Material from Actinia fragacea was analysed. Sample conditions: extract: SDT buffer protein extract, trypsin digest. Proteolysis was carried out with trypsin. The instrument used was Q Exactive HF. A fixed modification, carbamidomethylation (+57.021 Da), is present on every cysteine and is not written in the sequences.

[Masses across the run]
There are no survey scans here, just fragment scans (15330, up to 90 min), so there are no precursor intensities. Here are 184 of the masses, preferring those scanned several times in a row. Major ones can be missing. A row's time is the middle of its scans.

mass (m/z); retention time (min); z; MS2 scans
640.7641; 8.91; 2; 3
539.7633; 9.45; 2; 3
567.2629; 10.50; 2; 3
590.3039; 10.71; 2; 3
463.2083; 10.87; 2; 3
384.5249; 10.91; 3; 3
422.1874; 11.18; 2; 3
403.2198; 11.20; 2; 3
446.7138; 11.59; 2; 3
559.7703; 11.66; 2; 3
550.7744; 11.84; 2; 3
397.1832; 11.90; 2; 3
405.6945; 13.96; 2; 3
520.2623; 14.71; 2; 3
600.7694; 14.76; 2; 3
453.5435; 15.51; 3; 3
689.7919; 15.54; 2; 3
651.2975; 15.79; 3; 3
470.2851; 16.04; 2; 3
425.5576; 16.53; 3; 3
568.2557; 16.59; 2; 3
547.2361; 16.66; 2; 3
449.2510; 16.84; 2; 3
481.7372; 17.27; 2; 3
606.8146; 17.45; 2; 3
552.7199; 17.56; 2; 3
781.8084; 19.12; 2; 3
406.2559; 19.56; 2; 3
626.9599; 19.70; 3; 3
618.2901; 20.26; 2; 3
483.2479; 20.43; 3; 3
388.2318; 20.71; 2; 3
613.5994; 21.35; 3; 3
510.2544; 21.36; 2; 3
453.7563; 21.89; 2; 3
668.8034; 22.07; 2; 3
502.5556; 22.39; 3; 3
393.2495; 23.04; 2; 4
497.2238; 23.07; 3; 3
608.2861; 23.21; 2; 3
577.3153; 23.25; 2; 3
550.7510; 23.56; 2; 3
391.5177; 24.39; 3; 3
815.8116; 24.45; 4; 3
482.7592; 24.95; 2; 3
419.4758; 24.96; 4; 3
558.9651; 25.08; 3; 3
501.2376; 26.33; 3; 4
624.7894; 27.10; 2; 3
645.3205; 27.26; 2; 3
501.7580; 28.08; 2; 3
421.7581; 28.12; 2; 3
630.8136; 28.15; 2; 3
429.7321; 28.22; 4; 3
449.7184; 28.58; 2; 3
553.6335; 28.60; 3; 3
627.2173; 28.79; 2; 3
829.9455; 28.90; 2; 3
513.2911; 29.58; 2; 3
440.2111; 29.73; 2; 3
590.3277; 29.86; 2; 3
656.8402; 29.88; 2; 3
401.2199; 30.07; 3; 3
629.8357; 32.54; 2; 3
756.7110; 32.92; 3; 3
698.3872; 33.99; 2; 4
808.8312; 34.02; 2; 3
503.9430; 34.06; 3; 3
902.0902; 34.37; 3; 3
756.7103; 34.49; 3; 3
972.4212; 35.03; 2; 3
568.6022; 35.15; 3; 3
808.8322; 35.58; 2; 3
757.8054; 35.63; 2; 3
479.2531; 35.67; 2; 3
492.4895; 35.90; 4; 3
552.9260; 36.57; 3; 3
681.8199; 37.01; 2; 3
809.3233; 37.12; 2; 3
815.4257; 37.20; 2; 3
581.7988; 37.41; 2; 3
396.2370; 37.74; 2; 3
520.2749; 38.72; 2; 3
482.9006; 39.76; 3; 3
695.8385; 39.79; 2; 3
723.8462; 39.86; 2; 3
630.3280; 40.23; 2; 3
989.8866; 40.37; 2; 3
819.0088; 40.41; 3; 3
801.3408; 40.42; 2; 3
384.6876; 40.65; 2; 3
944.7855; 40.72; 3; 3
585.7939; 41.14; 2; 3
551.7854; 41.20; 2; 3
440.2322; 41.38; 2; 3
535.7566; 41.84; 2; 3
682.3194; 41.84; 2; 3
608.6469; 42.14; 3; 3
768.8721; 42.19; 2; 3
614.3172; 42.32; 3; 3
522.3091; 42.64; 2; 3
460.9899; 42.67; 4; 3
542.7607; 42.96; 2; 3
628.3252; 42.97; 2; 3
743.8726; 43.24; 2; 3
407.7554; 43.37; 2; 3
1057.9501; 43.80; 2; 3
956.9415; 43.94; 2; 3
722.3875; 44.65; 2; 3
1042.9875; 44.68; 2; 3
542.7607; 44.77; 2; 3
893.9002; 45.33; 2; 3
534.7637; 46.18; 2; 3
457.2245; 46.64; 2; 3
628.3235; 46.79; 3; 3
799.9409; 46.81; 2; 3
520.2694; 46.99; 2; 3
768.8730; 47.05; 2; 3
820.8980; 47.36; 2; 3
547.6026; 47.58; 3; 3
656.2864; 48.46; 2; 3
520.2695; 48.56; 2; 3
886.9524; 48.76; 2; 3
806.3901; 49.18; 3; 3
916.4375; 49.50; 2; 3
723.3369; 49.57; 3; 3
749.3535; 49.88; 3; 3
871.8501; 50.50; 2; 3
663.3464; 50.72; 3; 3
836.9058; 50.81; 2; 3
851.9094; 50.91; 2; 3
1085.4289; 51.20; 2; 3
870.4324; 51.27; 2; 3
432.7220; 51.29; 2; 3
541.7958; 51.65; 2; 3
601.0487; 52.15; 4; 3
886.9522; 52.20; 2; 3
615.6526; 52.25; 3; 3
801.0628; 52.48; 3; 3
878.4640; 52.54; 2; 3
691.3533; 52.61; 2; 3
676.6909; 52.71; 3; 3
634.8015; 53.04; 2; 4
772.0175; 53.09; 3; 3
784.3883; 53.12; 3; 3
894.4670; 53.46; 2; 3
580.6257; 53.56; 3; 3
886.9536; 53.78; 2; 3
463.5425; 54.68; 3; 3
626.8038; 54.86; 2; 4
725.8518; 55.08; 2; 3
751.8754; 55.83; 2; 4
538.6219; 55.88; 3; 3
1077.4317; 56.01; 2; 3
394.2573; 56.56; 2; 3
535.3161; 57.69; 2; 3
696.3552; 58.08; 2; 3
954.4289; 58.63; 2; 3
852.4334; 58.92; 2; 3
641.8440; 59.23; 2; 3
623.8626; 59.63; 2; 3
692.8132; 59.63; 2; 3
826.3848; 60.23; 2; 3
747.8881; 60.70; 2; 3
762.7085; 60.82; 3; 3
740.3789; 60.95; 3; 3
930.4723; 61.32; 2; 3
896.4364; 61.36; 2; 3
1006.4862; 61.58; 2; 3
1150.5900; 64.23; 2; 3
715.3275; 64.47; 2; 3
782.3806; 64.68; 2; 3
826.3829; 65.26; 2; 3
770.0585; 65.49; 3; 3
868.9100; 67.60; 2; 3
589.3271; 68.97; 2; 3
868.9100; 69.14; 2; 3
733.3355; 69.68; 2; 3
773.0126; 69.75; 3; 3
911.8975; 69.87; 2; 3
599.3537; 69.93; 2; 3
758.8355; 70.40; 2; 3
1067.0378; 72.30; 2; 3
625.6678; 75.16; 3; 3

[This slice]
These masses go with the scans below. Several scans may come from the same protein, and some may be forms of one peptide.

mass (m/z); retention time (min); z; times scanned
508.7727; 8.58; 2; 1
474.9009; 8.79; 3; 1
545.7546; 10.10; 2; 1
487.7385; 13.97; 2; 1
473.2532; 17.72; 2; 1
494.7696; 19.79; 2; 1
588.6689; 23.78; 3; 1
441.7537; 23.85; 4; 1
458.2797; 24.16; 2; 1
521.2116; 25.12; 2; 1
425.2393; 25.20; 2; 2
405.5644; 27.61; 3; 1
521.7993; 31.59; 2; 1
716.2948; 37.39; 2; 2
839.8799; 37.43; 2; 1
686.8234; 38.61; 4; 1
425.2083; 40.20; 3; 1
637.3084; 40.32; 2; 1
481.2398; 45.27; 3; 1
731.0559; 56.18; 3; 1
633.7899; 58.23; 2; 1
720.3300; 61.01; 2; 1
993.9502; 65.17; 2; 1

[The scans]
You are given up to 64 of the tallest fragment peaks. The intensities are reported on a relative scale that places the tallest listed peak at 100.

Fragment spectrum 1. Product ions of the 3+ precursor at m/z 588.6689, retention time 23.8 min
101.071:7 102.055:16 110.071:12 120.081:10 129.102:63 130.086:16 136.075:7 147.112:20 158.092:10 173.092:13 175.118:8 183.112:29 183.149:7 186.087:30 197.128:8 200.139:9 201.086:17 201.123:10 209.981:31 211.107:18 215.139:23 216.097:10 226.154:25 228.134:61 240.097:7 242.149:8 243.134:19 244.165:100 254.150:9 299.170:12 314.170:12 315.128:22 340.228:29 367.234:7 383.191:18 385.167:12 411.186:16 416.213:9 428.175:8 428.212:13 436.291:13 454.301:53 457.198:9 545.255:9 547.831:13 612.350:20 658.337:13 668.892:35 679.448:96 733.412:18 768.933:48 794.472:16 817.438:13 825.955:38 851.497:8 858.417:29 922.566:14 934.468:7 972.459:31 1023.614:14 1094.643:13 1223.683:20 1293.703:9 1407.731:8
Fragment matches: 147.112 y1 +K, 244.165 y2 +P, 454.301 y4 +PL, 679.448 y6 +PK, 340.228 y6(2+), 794.472 y7 +D, 922.566 y8 +K, 1023.614 y9 +T, 1094.643 y10 +A, 547.831 y10(2+), 1223.683 y11 +E, 612.350 y11(2+), 668.892 y12(2+) +I, 733.412 y13(2+) +E, 768.933 y14(2+) +A, 825.955 y15(2+) +N, 228.134 b2 +IN, 299.170 b3 +A, 428.212 b4 +E, 1407.731 b13, 129.102 y1-H2O, 130.086 y1-NH3, 226.154 y2-H2O, 436.291 y4-H2O, 817.438 y15-NH3(2+), 211.107 b2-NH3, 411.186 b4-NH3, 200.139 a2, 158.092 int. NA-CO, 173.092 int. AT, 186.087 int. NA, 201.086 int. AE, 215.139 int. EI-CO, 243.134 int. EI, 314.170 int. AEI, 315.128 int. NAE, 416.213 int. ATKD, 102.055 E immonium
Peptide candidates:
#1 INAEIEATKDPKPLPK - 0.99

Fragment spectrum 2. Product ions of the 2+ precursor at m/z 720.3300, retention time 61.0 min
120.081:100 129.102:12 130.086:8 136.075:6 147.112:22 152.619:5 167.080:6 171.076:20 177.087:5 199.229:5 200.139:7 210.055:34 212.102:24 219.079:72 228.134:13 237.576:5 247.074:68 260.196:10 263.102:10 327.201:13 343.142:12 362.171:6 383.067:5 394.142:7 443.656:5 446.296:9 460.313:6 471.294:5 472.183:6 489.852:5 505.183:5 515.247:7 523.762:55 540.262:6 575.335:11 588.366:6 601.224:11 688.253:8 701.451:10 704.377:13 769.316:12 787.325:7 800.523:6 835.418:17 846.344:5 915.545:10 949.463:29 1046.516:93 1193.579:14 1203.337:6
Fragment matches: 147.112 y1 +K, 260.196 y2 +I, 446.296 y4 +SV, 575.335 y5 +E, 704.377 y6 +E, 835.418 y7 +M, 949.463 y8 +N, 1046.516 y9 +P, 523.762 y9(2+), 1193.579 y10 +F, 247.074 b2 +DM, 394.142 b3 +F, 129.102 y1-H2O, 130.086 y1-NH3, 515.247 y9-NH3(2+), 219.079 a2, 212.102 int. PN, 343.142 int. PNM, 472.183 int. PNME, 601.224 int. PNMEE, 120.081 F immonium
Peptide candidates:
#1 DMFPNMEESVIK - 0.99

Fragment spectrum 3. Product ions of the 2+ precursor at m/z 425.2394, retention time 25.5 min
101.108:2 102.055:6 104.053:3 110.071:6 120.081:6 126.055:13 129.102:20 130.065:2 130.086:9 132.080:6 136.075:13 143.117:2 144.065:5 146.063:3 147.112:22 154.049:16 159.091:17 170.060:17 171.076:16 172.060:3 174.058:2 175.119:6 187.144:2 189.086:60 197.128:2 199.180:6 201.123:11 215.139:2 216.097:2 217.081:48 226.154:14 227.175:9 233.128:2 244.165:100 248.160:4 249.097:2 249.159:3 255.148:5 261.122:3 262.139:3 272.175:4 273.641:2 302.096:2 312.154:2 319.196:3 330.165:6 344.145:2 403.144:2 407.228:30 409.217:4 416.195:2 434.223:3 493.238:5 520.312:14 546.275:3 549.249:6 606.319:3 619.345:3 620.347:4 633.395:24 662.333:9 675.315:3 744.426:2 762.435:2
Fragment matches: 147.112 y1 +K, 244.165 y2 +P, 407.228 y3 +Y, 520.312 y4 +L, 633.395 y5 +I, 762.435 y6 +E, 217.081 b2 +SE, 330.165 b3 +I, 129.102 y1-H2O, 130.086 y1-NH3, 226.154 y2-H2O, 744.426 y6-H2O, 312.154 b3-H2O, 189.086 a2, 199.180 int. IL-CO, 227.175 int. IL, 233.128 int. YP-CO, 261.122 int. YP, 101.108 K immonium, 102.055 E immonium, 136.075 Y immonium
Peptide candidates:
#1 SEILYPK - 0.99

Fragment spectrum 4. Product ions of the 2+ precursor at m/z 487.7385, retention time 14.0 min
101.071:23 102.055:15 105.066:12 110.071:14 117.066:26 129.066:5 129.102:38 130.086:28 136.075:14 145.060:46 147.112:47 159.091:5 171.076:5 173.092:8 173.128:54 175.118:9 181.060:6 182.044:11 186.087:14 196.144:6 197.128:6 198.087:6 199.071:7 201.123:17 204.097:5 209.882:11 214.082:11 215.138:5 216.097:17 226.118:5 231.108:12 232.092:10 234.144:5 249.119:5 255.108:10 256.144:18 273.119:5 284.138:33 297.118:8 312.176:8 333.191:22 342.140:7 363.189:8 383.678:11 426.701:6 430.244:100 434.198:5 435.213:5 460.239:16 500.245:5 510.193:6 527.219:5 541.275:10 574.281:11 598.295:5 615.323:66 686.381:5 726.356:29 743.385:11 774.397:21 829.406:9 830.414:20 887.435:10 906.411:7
Fragment matches: 147.112 y1 +K, 333.191 y2 +W, 430.244 y3 +P, 615.323 y5 +GQ, 743.385 y6 +Q, 830.414 y7 +S, 887.435 y8 +G, 145.060 b2 +SG, 232.092 b3 +S, 129.102 y1-H2O, 130.086 y1-NH3, 541.275 y4-NH3, 598.295 y5-NH3, 726.356 y6-NH3, 435.213 y8-H2O(2+), 214.082 b3-H2O, 342.140 b4-H2O, 527.219 b6-H2O, 117.066 a2, 204.097 a3, 186.087 int. QG, 198.087 int. SQ-H2O, 216.097 int. SQ, 226.118 int. QP, 255.108 int. GSQ-H2O, 256.144 int. PW-CO, 273.119 int. GSQ, 284.138 int. PW, 101.071 Q immonium, 159.091 W immonium
Peptide candidates:
#1 SGSQGQPWK - 0.99

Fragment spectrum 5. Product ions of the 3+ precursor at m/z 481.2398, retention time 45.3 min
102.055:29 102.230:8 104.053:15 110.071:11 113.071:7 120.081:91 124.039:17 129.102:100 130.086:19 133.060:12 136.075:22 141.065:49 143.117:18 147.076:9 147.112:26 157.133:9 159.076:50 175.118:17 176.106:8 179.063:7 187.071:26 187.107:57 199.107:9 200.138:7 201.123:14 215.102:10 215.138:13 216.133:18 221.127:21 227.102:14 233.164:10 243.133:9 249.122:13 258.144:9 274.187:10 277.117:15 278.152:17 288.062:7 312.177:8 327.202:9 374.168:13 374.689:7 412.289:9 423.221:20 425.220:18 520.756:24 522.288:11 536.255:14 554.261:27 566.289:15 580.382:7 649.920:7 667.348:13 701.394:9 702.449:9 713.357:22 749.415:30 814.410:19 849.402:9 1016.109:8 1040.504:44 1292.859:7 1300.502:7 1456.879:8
Fragment matches: 147.112 y1 +K, 278.152 y2 +M, 425.220 y3 +F, 554.261 y4 +E, 667.348 y5 +I, 814.410 y6 +F, 1040.504 y8 +PE, 520.756 y8(2+), 187.071 b2 +GE, 129.102 y1-H2O, 130.086 y1-NH3, 536.255 y4-H2O, 159.076 a2, 374.168 int. PEF, 102.055 E immonium, 104.053 M immonium, 120.081 F immonium
Peptide candidates:
#1 GESKPEFIEFMK - 0.99

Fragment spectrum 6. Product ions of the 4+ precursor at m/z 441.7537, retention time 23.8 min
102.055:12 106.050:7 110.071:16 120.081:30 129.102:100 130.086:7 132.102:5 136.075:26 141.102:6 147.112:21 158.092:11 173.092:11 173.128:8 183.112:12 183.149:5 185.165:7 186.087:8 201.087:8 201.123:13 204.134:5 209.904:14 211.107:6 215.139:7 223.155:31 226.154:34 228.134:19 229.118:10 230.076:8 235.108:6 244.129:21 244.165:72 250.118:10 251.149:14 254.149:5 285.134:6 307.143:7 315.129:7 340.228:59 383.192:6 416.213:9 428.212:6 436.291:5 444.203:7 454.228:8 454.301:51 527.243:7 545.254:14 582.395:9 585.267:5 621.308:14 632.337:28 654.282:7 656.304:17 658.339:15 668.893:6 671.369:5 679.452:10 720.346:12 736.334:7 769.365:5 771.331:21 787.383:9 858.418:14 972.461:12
Same neutral mass as scan 1, at another charge and at about the same time. Shared peaks include scan 1's b2, b4, y1, y2, y4, y6, y6(2+) and y12(2+).
Fragment matches: 147.112 y1 +K, 244.165 y2 +P, 454.301 y4 +PL, 582.395 y5 +K, 679.452 y6 +P, 340.228 y6(2+), 668.893 y12(2+), 228.134 b2 +IN, 428.212 b4 +AE, 129.102 y1-H2O, 130.086 y1-NH3, 226.154 y2-H2O, 436.291 y4-H2O, 211.107 b2-NH3, 315.129 int. NAE, 416.213 int. ATKD, 102.055 E immonium
Peptide candidates:
#1 INAEIEATKDPKPLPK - 0.90

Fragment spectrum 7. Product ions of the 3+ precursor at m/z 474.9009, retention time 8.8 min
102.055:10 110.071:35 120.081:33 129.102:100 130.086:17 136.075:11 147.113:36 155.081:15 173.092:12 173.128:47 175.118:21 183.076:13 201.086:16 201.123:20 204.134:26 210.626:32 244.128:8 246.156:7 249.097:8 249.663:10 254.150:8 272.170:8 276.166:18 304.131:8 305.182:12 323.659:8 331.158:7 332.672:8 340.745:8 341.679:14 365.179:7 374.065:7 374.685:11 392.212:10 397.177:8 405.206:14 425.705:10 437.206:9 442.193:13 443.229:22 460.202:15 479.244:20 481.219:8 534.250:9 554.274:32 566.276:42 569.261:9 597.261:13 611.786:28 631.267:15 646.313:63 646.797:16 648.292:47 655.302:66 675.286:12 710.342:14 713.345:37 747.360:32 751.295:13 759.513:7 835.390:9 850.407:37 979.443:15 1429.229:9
Fragment matches: 147.113 y1 +K, 204.134 y2 +G, 305.182 y3 +T, 392.212 y4 +S, 479.244 y5 +S, 566.276 y6 +S, 713.345 y7 +F, 850.407 y8 +H, 425.705 y8(2+), 979.443 y9 +E, 554.274 y10(2+) +K, 611.786 y11(2+) +D, 655.302 y12(2+) +S, 437.206 y12(3+), 201.123 b2 +LS, 710.342 b6, 129.102 y1-H2O, 130.086 y1-NH3, 481.219 y9-H2O(2+), 173.128 a2, 244.128 int. DK, 331.158 int. SDK, 460.202 int. SDKE, 102.055 E immonium, 110.071 H immonium, 120.081 F immonium
Peptide candidates:
#1 LSDKEHFSSSTGK - 0.99

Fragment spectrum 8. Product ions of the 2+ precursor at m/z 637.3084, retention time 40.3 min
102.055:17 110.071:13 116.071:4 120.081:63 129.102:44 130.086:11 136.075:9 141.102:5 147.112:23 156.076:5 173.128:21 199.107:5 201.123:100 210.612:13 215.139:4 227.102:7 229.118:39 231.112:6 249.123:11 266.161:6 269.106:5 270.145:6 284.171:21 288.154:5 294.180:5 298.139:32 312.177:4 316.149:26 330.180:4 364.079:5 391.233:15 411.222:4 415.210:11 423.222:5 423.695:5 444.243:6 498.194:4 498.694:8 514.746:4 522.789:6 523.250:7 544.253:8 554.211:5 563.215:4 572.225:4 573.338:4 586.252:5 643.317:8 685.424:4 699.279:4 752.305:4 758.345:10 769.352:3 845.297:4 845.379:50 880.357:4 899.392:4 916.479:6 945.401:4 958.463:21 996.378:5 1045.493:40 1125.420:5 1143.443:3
Fragment matches: 147.112 y1 +K, 284.171 y2 +H, 415.210 y3 +M, 544.253 y4 +E, 643.317 y5 +V, 758.345 y6 +D, 845.379 y7 +S, 958.463 y8 +L, 1045.493 y9 +S, 523.250 y9(2+), 229.118 b2 +DL, 316.149 b3 +S, 129.102 y1-H2O, 130.086 y1-NH3, 266.161 y2-H2O, 298.139 b3-H2O, 411.222 b4-H2O, 201.123 a2, 288.154 a3, 269.106 int. MH, 102.055 E immonium, 110.071 H immonium
Peptide candidates:
#1 DLSLSDVEMHK - 0.99

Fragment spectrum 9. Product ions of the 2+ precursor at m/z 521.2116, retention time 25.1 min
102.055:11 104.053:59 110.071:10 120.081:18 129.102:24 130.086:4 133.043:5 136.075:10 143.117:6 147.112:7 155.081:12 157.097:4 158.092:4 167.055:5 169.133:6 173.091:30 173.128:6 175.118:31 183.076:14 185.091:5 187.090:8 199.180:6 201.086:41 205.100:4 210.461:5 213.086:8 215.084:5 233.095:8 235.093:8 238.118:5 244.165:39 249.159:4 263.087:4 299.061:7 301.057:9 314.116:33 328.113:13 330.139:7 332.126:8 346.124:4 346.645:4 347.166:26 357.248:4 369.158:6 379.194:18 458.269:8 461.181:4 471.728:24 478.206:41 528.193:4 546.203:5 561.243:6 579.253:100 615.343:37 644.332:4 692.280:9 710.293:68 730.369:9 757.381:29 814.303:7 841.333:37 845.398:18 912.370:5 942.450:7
Fragment matches: 175.118 y1 +R, 347.166 y3 +GD, 478.206 y4 +M, 579.253 y5 +T, 710.293 y6 +M, 841.333 y7 +M, 912.370 y8 +A, 201.086 b2 +EA, 332.126 b3 +M, 158.092 y1-NH3, 330.139 y3-NH3, 461.181 y4-NH3, 561.243 y5-H2O, 692.280 y6-H2O, 346.645 y6-H2O(2+), 183.076 b2-H2O, 314.116 b3-H2O, 546.203 b5-H2O, 102.055 a1, 173.091 a2, 205.100 int. MT-CO, 215.084 int. MT-H2O, 233.095 int. MT, 235.093 int. MM-CO, 263.087 int. MM, 104.053 M immonium
Peptide candidates:
#1 EAMMTMGDR - 0.99

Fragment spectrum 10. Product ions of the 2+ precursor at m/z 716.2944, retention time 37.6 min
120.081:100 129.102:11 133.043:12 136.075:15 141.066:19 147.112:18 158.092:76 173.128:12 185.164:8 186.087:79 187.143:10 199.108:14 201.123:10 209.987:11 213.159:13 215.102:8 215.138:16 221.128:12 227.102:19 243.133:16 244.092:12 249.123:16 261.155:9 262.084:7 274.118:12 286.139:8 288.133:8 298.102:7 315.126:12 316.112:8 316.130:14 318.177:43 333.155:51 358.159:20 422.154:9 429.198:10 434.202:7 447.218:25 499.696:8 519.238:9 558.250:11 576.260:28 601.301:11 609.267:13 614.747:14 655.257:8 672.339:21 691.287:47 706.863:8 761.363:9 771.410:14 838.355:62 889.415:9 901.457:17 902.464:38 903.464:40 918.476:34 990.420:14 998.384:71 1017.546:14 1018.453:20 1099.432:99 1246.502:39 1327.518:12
Fragment matches: 147.112 y1 +K, 261.155 y3 +GG, 318.177 y4 +G, 447.218 y5 +E, 576.260 y6 +E, 691.287 y7 +D, 838.355 y8 +F, 998.384 y9 +C, 499.696 y9(2+), 1099.432 y10 +T, 1246.502 y11 +F, 186.087 b2 +NA, 333.155 b3 +F, 434.202 b4 +T, 129.102 y1-H2O, 558.250 y6-H2O, 614.747 y11-H2O(2+), 316.130 b3-NH3, 158.092 a2, 221.128 int. FT-CO, 244.092 int. EGG, 249.123 int. FT, 262.084 int. TC, 298.102 int. EEG-H2O, 316.112 int. EEG, 120.081 F immonium, 133.043 C(cam) immonium
Peptide candidates:
#1 NAFTCFDEEGGGK - 0.99

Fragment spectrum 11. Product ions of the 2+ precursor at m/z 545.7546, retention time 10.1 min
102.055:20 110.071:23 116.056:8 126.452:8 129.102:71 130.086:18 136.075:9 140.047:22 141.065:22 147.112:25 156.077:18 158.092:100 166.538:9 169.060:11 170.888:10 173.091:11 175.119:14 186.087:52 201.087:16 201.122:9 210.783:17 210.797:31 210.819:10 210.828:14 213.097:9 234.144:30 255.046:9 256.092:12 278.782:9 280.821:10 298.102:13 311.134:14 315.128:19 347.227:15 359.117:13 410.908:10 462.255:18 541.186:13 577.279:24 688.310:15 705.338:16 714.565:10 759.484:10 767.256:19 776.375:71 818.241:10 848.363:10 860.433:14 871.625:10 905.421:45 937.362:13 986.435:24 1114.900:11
Fragment matches: 147.112 y1 +K, 234.144 y2 +S, 347.227 y3 +I, 462.255 y4 +D, 577.279 y5 +D, 705.338 y6 +Q, 776.375 y7 +A, 905.421 y8 +E, 186.087 b2 +NA, 315.128 b3 +E, 129.102 y1-H2O, 130.086 y1-NH3, 688.310 y6-NH3, 169.060 b2-NH3, 298.102 b3-NH3, 158.092 a2, 173.091 int. AE-CO, 201.087 int. AE, 201.122 int. IS, 359.117 int. QDD, 102.055 E immonium
Peptide candidates:
#1 NAEAQDDISK - 0.99

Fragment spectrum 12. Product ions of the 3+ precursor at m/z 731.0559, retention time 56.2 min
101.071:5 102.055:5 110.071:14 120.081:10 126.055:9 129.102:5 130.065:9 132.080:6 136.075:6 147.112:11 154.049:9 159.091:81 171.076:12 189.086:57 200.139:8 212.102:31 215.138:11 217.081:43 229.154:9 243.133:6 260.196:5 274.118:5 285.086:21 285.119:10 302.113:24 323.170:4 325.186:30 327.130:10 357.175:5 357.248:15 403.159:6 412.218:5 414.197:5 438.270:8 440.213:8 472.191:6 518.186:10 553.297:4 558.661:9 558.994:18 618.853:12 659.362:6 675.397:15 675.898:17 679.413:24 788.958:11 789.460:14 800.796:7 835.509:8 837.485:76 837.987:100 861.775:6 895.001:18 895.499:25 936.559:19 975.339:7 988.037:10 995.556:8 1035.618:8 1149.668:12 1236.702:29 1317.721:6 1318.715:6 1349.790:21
Fragment matches: 147.112 y1 +K, 260.196 y2 +I, 357.248 y3 +P, 679.413 y6 +PPQ, 835.509 y7 +R, 936.559 y8 +T, 1035.618 y9 +V, 1149.668 y10 +N, 1236.702 y11 +S, 618.853 y11(2+), 1349.790 y12 +I, 675.397 y12(2+), 788.958 y14(2+) +NI, 837.485 y15(2+) +P, 895.001 y16(2+) +D, 988.037 y17(2+) +W, 217.081 b2 +SE, 403.159 b3 +W, 518.186 b4 +D, 129.102 y1-H2O, 189.086 a2, 212.102 int. PN, 274.118 int. WD-CO, 302.113 int. WD, 323.170 int. PPQ, 325.186 int. PNI, 327.130 int. DPN, 438.270 int. PNII, 440.213 int. DPNI, 101.071 Q immonium, 102.055 E immonium, 159.091 W immonium, 675.898 y12(2+) M+1, 789.460 y14(2+) M+1, 837.987 y15(2+) M+1, 895.499 y16(2+) M+1
Peptide candidates:
#1 SEWDPNIISNVTRPPQPIK - 0.99

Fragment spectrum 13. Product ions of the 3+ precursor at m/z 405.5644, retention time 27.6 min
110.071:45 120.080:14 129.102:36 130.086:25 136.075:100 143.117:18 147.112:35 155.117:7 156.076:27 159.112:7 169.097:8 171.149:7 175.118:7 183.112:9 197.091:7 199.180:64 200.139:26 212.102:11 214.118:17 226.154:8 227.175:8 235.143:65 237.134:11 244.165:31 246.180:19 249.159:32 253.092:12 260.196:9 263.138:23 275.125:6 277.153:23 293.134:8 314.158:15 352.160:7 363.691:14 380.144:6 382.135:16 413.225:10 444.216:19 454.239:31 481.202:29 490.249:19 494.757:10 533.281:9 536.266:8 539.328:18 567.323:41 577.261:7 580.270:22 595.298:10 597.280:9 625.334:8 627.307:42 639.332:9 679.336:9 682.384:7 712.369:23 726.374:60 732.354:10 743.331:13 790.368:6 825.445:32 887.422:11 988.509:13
Fragment matches: 147.112 y1 +K, 246.180 y2 +V, 490.249 y4 +DE, 627.307 y5 +H, 314.158 y5(2+), 726.374 y6 +V, 363.691 y6(2+), 825.445 y7 +V, 413.225 y7(2+), 988.509 y8 +Y, 494.757 y8(2+), 227.175 b2 +II, 129.102 y1-H2O, 130.086 y1-NH3, 199.180 a2, 235.143 int. YV-CO, 237.134 int. VH, 249.159 int. IY-CO, 253.092 int. HD, 263.138 int. YV, 277.153 int. IY, 352.160 int. VHD, 382.135 int. HDE, 481.202 int. VHDE, 110.071 H immonium, 136.075 Y immonium
Peptide candidates:
#1 IIYVVHDEVK - 0.99

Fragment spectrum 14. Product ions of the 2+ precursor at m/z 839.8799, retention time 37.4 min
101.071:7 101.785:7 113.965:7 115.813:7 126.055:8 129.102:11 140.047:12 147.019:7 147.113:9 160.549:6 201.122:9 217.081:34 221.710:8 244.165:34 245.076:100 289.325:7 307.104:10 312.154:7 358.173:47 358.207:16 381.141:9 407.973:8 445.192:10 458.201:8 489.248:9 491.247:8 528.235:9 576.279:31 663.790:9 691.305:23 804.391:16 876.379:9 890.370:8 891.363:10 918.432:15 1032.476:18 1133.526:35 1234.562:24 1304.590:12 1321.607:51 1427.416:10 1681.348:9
Fragment matches: 147.113 y1 +K, 244.165 y2 +P, 358.207 y3 +N, 489.248 y4 +M, 576.279 y5 +S, 691.305 y6 +D, 804.391 y7 +L, 918.432 y8 +N, 1032.476 y9 +N, 1133.526 y10 +T, 1234.562 y11 +T, 1321.607 y12 +S, 245.076 b2 +DE, 445.192 b4 +IS, 129.102 y1-H2O, 217.081 a2, 201.122 int. IS
Peptide candidates:
#1 DEISTTNNLDSMNPK - 0.99

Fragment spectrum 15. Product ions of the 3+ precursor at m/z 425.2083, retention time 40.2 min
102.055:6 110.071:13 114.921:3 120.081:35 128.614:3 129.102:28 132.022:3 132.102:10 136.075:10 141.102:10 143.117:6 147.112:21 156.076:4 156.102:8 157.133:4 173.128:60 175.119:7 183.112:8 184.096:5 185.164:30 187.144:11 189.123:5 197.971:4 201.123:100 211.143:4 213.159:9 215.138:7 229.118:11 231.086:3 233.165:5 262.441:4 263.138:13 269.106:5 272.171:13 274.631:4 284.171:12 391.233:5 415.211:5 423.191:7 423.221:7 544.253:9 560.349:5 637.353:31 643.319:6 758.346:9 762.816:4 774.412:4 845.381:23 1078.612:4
Same neutral mass as scan 8, at another charge and at about the same time. Shared peaks include scan 8's b2, y1, y2, y3, y4, y5, y6 and y7.
Fragment matches: 147.112 y1 +K, 284.171 y2 +H, 415.211 y3 +M, 544.253 y4 +E, 643.319 y5 +V, 758.346 y6 +D, 845.381 y7 +S, 423.191 y7(2+), 229.118 b2 +DL, 129.102 y1-H2O, 201.123 a2, 102.055 E immonium, 110.071 H immonium
Peptide candidates:
#1 DLSLSDVEMHK - 0.99

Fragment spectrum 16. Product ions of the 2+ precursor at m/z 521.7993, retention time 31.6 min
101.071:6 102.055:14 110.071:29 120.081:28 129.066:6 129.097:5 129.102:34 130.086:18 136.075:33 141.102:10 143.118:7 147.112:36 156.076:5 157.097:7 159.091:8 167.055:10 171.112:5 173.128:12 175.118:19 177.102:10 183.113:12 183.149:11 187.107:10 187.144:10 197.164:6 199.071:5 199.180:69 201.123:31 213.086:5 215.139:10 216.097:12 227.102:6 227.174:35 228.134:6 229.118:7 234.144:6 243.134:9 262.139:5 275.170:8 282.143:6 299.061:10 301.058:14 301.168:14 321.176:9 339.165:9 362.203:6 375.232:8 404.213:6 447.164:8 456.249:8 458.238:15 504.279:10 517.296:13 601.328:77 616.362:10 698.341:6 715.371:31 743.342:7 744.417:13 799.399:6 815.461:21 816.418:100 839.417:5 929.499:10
Fragment matches: 175.118 y1 +R, 375.232 y3 +SI, 504.279 y4 +E, 601.328 y5 +P, 301.168 y5(2+), 715.371 y6 +N, 816.418 y7 +T, 929.499 y8 +L, 227.174 b2 +LL, 698.341 y6-NH3, 799.399 y7-NH3, 456.249 y8-H2O(2+), 199.180 a2, 102.055 E immonium
Peptide candidates:
#1 LLTNPESIR - 0.99

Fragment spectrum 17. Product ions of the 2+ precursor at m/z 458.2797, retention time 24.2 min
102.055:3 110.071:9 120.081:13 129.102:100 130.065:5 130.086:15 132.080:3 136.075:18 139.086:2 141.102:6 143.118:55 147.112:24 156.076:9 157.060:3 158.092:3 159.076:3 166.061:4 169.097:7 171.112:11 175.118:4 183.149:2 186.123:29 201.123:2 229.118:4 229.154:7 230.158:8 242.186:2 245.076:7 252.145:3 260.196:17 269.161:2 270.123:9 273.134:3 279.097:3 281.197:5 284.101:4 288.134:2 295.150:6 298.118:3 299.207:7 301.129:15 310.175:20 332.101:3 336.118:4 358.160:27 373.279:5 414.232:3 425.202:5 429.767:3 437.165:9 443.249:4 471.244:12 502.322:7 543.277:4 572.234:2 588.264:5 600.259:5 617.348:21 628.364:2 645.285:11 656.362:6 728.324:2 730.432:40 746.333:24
Fragment matches: 147.112 y1 +K, 260.196 y2 +L, 373.279 y3 +L, 502.322 y4 +E, 617.348 y5 +D, 171.112 b2 +AV, 299.207 b3 +K, 414.232 b4 +D, 543.277 b5 +E, 656.362 b6 +L, 129.102 y1-H2O, 130.086 y1-NH3, 242.186 y2-H2O, 281.197 b3-H2O, 143.118 a2, 628.364 a6, 358.160 int. DEL, 471.244 int. DELL, 102.055 E immonium
Peptide candidates:
#1 AVKDELLK - 0.90

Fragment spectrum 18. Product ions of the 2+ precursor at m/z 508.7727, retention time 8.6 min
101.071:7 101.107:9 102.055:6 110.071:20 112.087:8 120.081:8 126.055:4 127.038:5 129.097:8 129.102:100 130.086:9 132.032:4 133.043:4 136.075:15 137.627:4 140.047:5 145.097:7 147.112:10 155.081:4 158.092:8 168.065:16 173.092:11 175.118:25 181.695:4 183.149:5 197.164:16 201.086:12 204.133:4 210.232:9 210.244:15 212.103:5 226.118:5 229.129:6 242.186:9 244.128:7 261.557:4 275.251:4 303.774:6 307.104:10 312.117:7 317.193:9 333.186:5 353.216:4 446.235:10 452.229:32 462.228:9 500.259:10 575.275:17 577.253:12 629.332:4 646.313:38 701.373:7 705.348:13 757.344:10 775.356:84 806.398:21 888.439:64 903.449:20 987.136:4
Fragment matches: 175.118 y1 +R, 317.193 y3 +AA, 446.235 y4 +E, 575.275 y5 +E, 646.313 y6 +A, 775.356 y7 +E, 888.439 y8 +L, 242.186 b2 +KL, 158.092 y1-NH3, 229.129 y2-NH3, 757.344 y7-H2O, 353.216 b3-H2O, 101.107 a1, 500.259 p-NH3(2+), 102.055 E immonium, 112.087 R-NH3 immonium
Peptide candidates:
#1 KLEAEEAAR - 0.99

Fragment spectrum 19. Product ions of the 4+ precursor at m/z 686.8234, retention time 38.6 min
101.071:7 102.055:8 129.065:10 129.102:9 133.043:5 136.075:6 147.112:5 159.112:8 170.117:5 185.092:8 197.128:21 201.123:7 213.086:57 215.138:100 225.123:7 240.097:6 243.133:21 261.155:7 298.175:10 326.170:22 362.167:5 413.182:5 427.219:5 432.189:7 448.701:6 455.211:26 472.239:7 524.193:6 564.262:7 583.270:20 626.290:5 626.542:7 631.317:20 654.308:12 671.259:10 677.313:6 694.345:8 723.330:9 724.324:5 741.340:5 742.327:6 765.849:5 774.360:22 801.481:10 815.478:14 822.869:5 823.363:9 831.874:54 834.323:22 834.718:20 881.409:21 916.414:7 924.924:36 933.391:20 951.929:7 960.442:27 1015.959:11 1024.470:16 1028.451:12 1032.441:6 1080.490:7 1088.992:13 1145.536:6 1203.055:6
Fragment matches: 147.112 y1 +K, 261.155 y2 +N, 631.317 y5 +PSW, 694.345 y11(2+), 774.360 y12(2+) +C, 831.874 y13(2+) +D, 881.409 y14(2+) +V, 924.924 y15(2+) +S, 960.442 y16(2+) +A, 1024.470 y17(2+) +Q, 1088.992 y18(2+) +E, 1145.536 y19(2+) +I, 1203.055 y20(2+) +D, 834.718 y21(3+) +P, 626.290 y21(4+), 243.133 b2 +EI, 455.211 b4 +PD, 129.102 y1-H2O, 765.849 y12-NH3(2+), 822.869 y13-H2O(2+), 823.363 y13-NH3(2+), 916.414 y15-NH3(2+), 951.929 y16-NH3(2+), 1015.959 y17-NH3(2+), 225.123 b2-H2O, 102.055 a1, 215.138 a2, 427.219 a4, 185.092 int. PS, 213.086 int. PD, 326.170 int. IPD, 583.270 int. PDIEQ, 654.308 int. PDIEQA, 101.071 Q immonium, 133.043 C(cam) immonium, 626.542 y21(4+) M+1
Peptide candidates:
#1 EIPDIEQASVDCNTRPCKPSWNK - 0.99

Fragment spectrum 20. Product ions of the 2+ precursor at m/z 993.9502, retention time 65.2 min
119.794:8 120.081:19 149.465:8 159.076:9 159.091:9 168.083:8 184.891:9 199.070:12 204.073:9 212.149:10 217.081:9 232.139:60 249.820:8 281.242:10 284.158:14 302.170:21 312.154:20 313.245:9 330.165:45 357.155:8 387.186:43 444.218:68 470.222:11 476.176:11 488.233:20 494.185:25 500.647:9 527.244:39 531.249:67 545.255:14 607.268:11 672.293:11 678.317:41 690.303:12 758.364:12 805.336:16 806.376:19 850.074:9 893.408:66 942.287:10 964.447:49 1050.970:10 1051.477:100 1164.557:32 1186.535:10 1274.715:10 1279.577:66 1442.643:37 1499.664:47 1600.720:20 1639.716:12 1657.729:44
Fragment matches: 232.139 y2 +GR, 444.218 y4 +PD, 531.249 y5 +S, 678.317 y6 +F, 806.376 y7 +Q, 893.408 y8 +S, 964.447 y9 +A, 1051.477 y10 +S, 1164.557 y11 +L, 1279.577 y12 +D, 1442.643 y13 +Y, 1499.664 y14 +G, 1600.720 y15 +T, 1657.729 y16 +G, 217.081 b2 +[Acetyl]-SS, 330.165 b3 +I, 387.186 b4 +G, 488.233 b5 +T, 545.255 b6 +G, 1639.716 y16-H2O, 199.070 b2-H2O, 312.154 b3-H2O, 470.222 b5-H2O, 527.244 b6-H2O, 690.303 b7-H2O, 805.336 b8-H2O, 302.170 a3, 159.076 int. GT, 120.081 F immonium
Peptide candidates:
#1 [Acetyl]-SSIGTGYDLSASQFSPDGR - 0.90

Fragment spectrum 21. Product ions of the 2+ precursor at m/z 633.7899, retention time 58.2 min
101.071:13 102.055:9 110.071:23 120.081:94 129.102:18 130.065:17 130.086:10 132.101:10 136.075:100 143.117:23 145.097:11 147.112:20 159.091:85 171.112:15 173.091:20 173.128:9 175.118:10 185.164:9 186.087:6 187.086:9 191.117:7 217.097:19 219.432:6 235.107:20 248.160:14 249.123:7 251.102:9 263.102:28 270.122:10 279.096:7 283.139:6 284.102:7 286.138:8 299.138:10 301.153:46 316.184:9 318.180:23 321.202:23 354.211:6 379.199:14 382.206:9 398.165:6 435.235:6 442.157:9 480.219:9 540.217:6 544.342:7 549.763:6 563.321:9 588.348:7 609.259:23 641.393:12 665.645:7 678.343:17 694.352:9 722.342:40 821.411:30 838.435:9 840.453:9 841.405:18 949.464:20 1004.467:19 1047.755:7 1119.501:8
Fragment matches: 147.112 y1 +K, 248.160 y2 +T, 379.199 y3 +M, 563.321 y5 +AL, 678.343 y6 +D, 841.405 y7 +Y, 1004.467 y8 +Y, 1119.501 y9 +D, 263.102 b2 +FD, 129.102 y1-H2O, 130.086 y1-NH3, 235.107 a2, 398.165 a3, 442.157 int. DYY, 120.081 F immonium, 136.075 Y immonium
Peptide candidates:
#1 FDYYDALMTK - 0.99

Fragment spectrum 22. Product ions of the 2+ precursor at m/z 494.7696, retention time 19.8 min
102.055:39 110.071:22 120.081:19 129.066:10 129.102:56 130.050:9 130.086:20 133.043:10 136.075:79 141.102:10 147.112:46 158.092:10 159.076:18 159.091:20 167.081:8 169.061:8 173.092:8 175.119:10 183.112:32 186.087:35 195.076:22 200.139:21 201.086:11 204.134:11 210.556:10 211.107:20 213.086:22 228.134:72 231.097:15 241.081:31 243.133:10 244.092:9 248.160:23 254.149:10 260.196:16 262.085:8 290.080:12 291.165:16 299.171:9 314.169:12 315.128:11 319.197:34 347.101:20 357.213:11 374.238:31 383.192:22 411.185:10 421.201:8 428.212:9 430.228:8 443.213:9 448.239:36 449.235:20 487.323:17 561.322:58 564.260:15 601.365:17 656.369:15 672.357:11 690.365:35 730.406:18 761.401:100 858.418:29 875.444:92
Compared with scan 1, this peptide measures about 775.46 Da lighter. Recurring here: scan 1's b2, b3, b4 and y1. Moved by the same mass: that scan's y9 to 248.160 (y2 here).
Fragment matches: 147.112 y1 +K, 248.160 y2 +T, 319.197 y3 +A, 448.239 y4 +E, 561.322 y5 +I, 690.365 y6 +E, 761.401 y7 +A, 875.444 y8 +N, 228.134 b2 +IN, 299.171 b3 +A, 428.212 b4 +E, 129.102 y1-H2O, 130.086 y1-NH3, 430.228 y4-H2O, 672.357 y6-H2O, 858.418 y8-NH3, 211.107 b2-NH3, 411.185 b4-NH3, 200.139 a2, 158.092 int. NA-CO, 173.092 int. AT, 186.087 int. NA, 201.086 int. AE, 243.133 int. EI, 314.169 int. AEI, 315.128 int. NAE, 443.213 int. AEIE, 102.055 E immonium
Peptide candidates:
#1 INAEIEATK - 0.98

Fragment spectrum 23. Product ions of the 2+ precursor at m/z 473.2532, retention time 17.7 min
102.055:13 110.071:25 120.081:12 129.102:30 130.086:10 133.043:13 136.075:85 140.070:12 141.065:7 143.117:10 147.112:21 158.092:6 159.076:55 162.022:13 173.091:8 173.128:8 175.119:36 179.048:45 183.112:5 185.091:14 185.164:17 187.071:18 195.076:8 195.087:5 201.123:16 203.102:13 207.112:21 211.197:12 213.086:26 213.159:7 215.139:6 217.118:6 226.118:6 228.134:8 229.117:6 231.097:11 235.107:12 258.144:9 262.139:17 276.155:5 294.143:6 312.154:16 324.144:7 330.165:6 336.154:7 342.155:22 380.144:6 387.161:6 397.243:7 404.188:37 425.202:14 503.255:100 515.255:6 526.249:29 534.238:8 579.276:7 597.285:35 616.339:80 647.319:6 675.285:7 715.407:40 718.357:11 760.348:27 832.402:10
Fragment matches: 175.119 y1 +R, 404.188 y3 +ND, 503.255 y4 +V, 616.339 y5 +I, 715.407 y6 +V, 231.097 b2 +ET, 330.165 b3 +V, 158.092 y1-NH3, 387.161 y3-NH3, 213.086 b2-H2O, 312.154 b3-H2O, 102.055 a1, 203.102 a2
Peptide candidates:
#1 ETVIVNDR - 0.99

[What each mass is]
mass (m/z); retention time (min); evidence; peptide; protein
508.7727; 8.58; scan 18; KLEAEEAAR; Sorbin and SH3 domain-containing protein 1 homolog isoform X1 (A0A6P8IXZ5)
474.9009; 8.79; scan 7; LSDKEHFSSSTGK; Reticulocalbin-3 (A0A6P8HWB0)
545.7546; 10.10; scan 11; NAEAQDDISK; Switch-associated protein 70-like (A0A6P8IQN5)
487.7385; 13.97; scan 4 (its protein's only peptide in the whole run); SGSQGQPWK; MAM and LDL-receptor class A domain-containing protein 1-like (A0A6P8IKS6) (rests on one peptide)
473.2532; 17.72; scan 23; ETVIVNDR; alpha-L-fucosidase (A0A6P8I4V7)
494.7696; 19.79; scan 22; INAEIEATK; Sorbin and SH3 domain-containing protein 1 homolog isoform X1 (A0A6P8IXZ5)
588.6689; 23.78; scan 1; INAEIEATKDPKPLPK; Sorbin and SH3 domain-containing protein 1 homolog isoform X1 (A0A6P8IXZ5)
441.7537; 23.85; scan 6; INAEIEATKDPKPLPK; Sorbin and SH3 domain-containing protein 1 homolog isoform X1 (A0A6P8IXZ5)
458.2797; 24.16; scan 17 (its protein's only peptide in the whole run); AVKDELLK; Mitochondria-eating protein (A0A6P8IBP7) (rests on one peptide)
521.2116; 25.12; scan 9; EAMMTMGDR; Myosin regulatory light chain 12B-like (A0A6P8HJB2)
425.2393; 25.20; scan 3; SEILYPK; Endothelin-converting enzyme 1-like (A0A6P8HK68)
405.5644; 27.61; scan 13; IIYVVHDEVK; Proteasome subunit alpha type (A0A6P8IEI2)
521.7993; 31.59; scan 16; LLTNPESIR; Sorbin and SH3 domain-containing protein 1 homolog isoform X1 (A0A6P8IXZ5)
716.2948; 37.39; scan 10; NAFTCFDEEGGGK; Myosin regulatory light chain 12B-like (A0A6P8HJB2)
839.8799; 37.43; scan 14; DEISTTNNLDSMNPK; Eukaryotic translation initiation factor 3 subunit J (A0A6P8IIF1)
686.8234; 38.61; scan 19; EIPDIEQASVDCNTRPCKPSWNK; A disintegrin and metalloproteinase with thrombospondin motifs 16-like (A0A6P8J221)
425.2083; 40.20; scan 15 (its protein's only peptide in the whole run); DLSLSDVEMHK; Uncharacterized protein LOC116292850 (A0A6P8HJR1) (rests on one peptide)
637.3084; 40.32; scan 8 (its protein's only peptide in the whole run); DLSLSDVEMHK; Uncharacterized protein LOC116292850 (A0A6P8HJR1) (rests on one peptide)
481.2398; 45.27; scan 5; GESKPEFIEFMK; alpha-L-fucosidase (A0A6P8I4V7)
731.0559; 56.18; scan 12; SEWDPNIISNVTRPPQPIK; Sorbin and SH3 domain-containing protein 1 homolog isoform X1 (A0A6P8IXZ5)
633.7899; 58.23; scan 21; FDYYDALMTK; Uncharacterized protein LOC116293739 (A0A6P8HWM3)
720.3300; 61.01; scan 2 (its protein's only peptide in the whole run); DMFPNMEESVIK; Toll-interacting protein-like (A0A6P8HR13) (rests on one peptide)
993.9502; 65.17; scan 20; [Acetyl]-SSIGTGYDLSASQFSPDGR; Proteasome subunit alpha type (A0A6P8IEI2)

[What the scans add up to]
- Scans 1, 6, 12, 16, 18 and 22: 5 peptides of Sorbin and SH3 domain-containing protein 1 homolog isoform X1 (LOC116305057, A0A6P8IXZ5, Actinia tenebrosa). These scans cover residues 156-183, 274-289 and 598-606 of its 923 residues.
- Scans 5 and 23: 2 peptides of alpha-L-fucosidase (LOC116295976, A0A6P8I4V7, Actinia tenebrosa). These scans cover residues 69-80 and 244-251 of its 453 residues.
- Scans 9 and 10: 2 peptides of Myosin regulatory light chain 12B-like (LOC116293213, A0A6P8HJB2, Actinia tenebrosa). These scans cover residues 209-221 and 229-237 of its 276 residues.
- Scans 13 and 20: 2 peptides of Proteasome subunit alpha type (LOC116300544, A0A6P8IEI2, Actinia tenebrosa). These scans cover residues 2-20 and 196-205 of its 254 residues.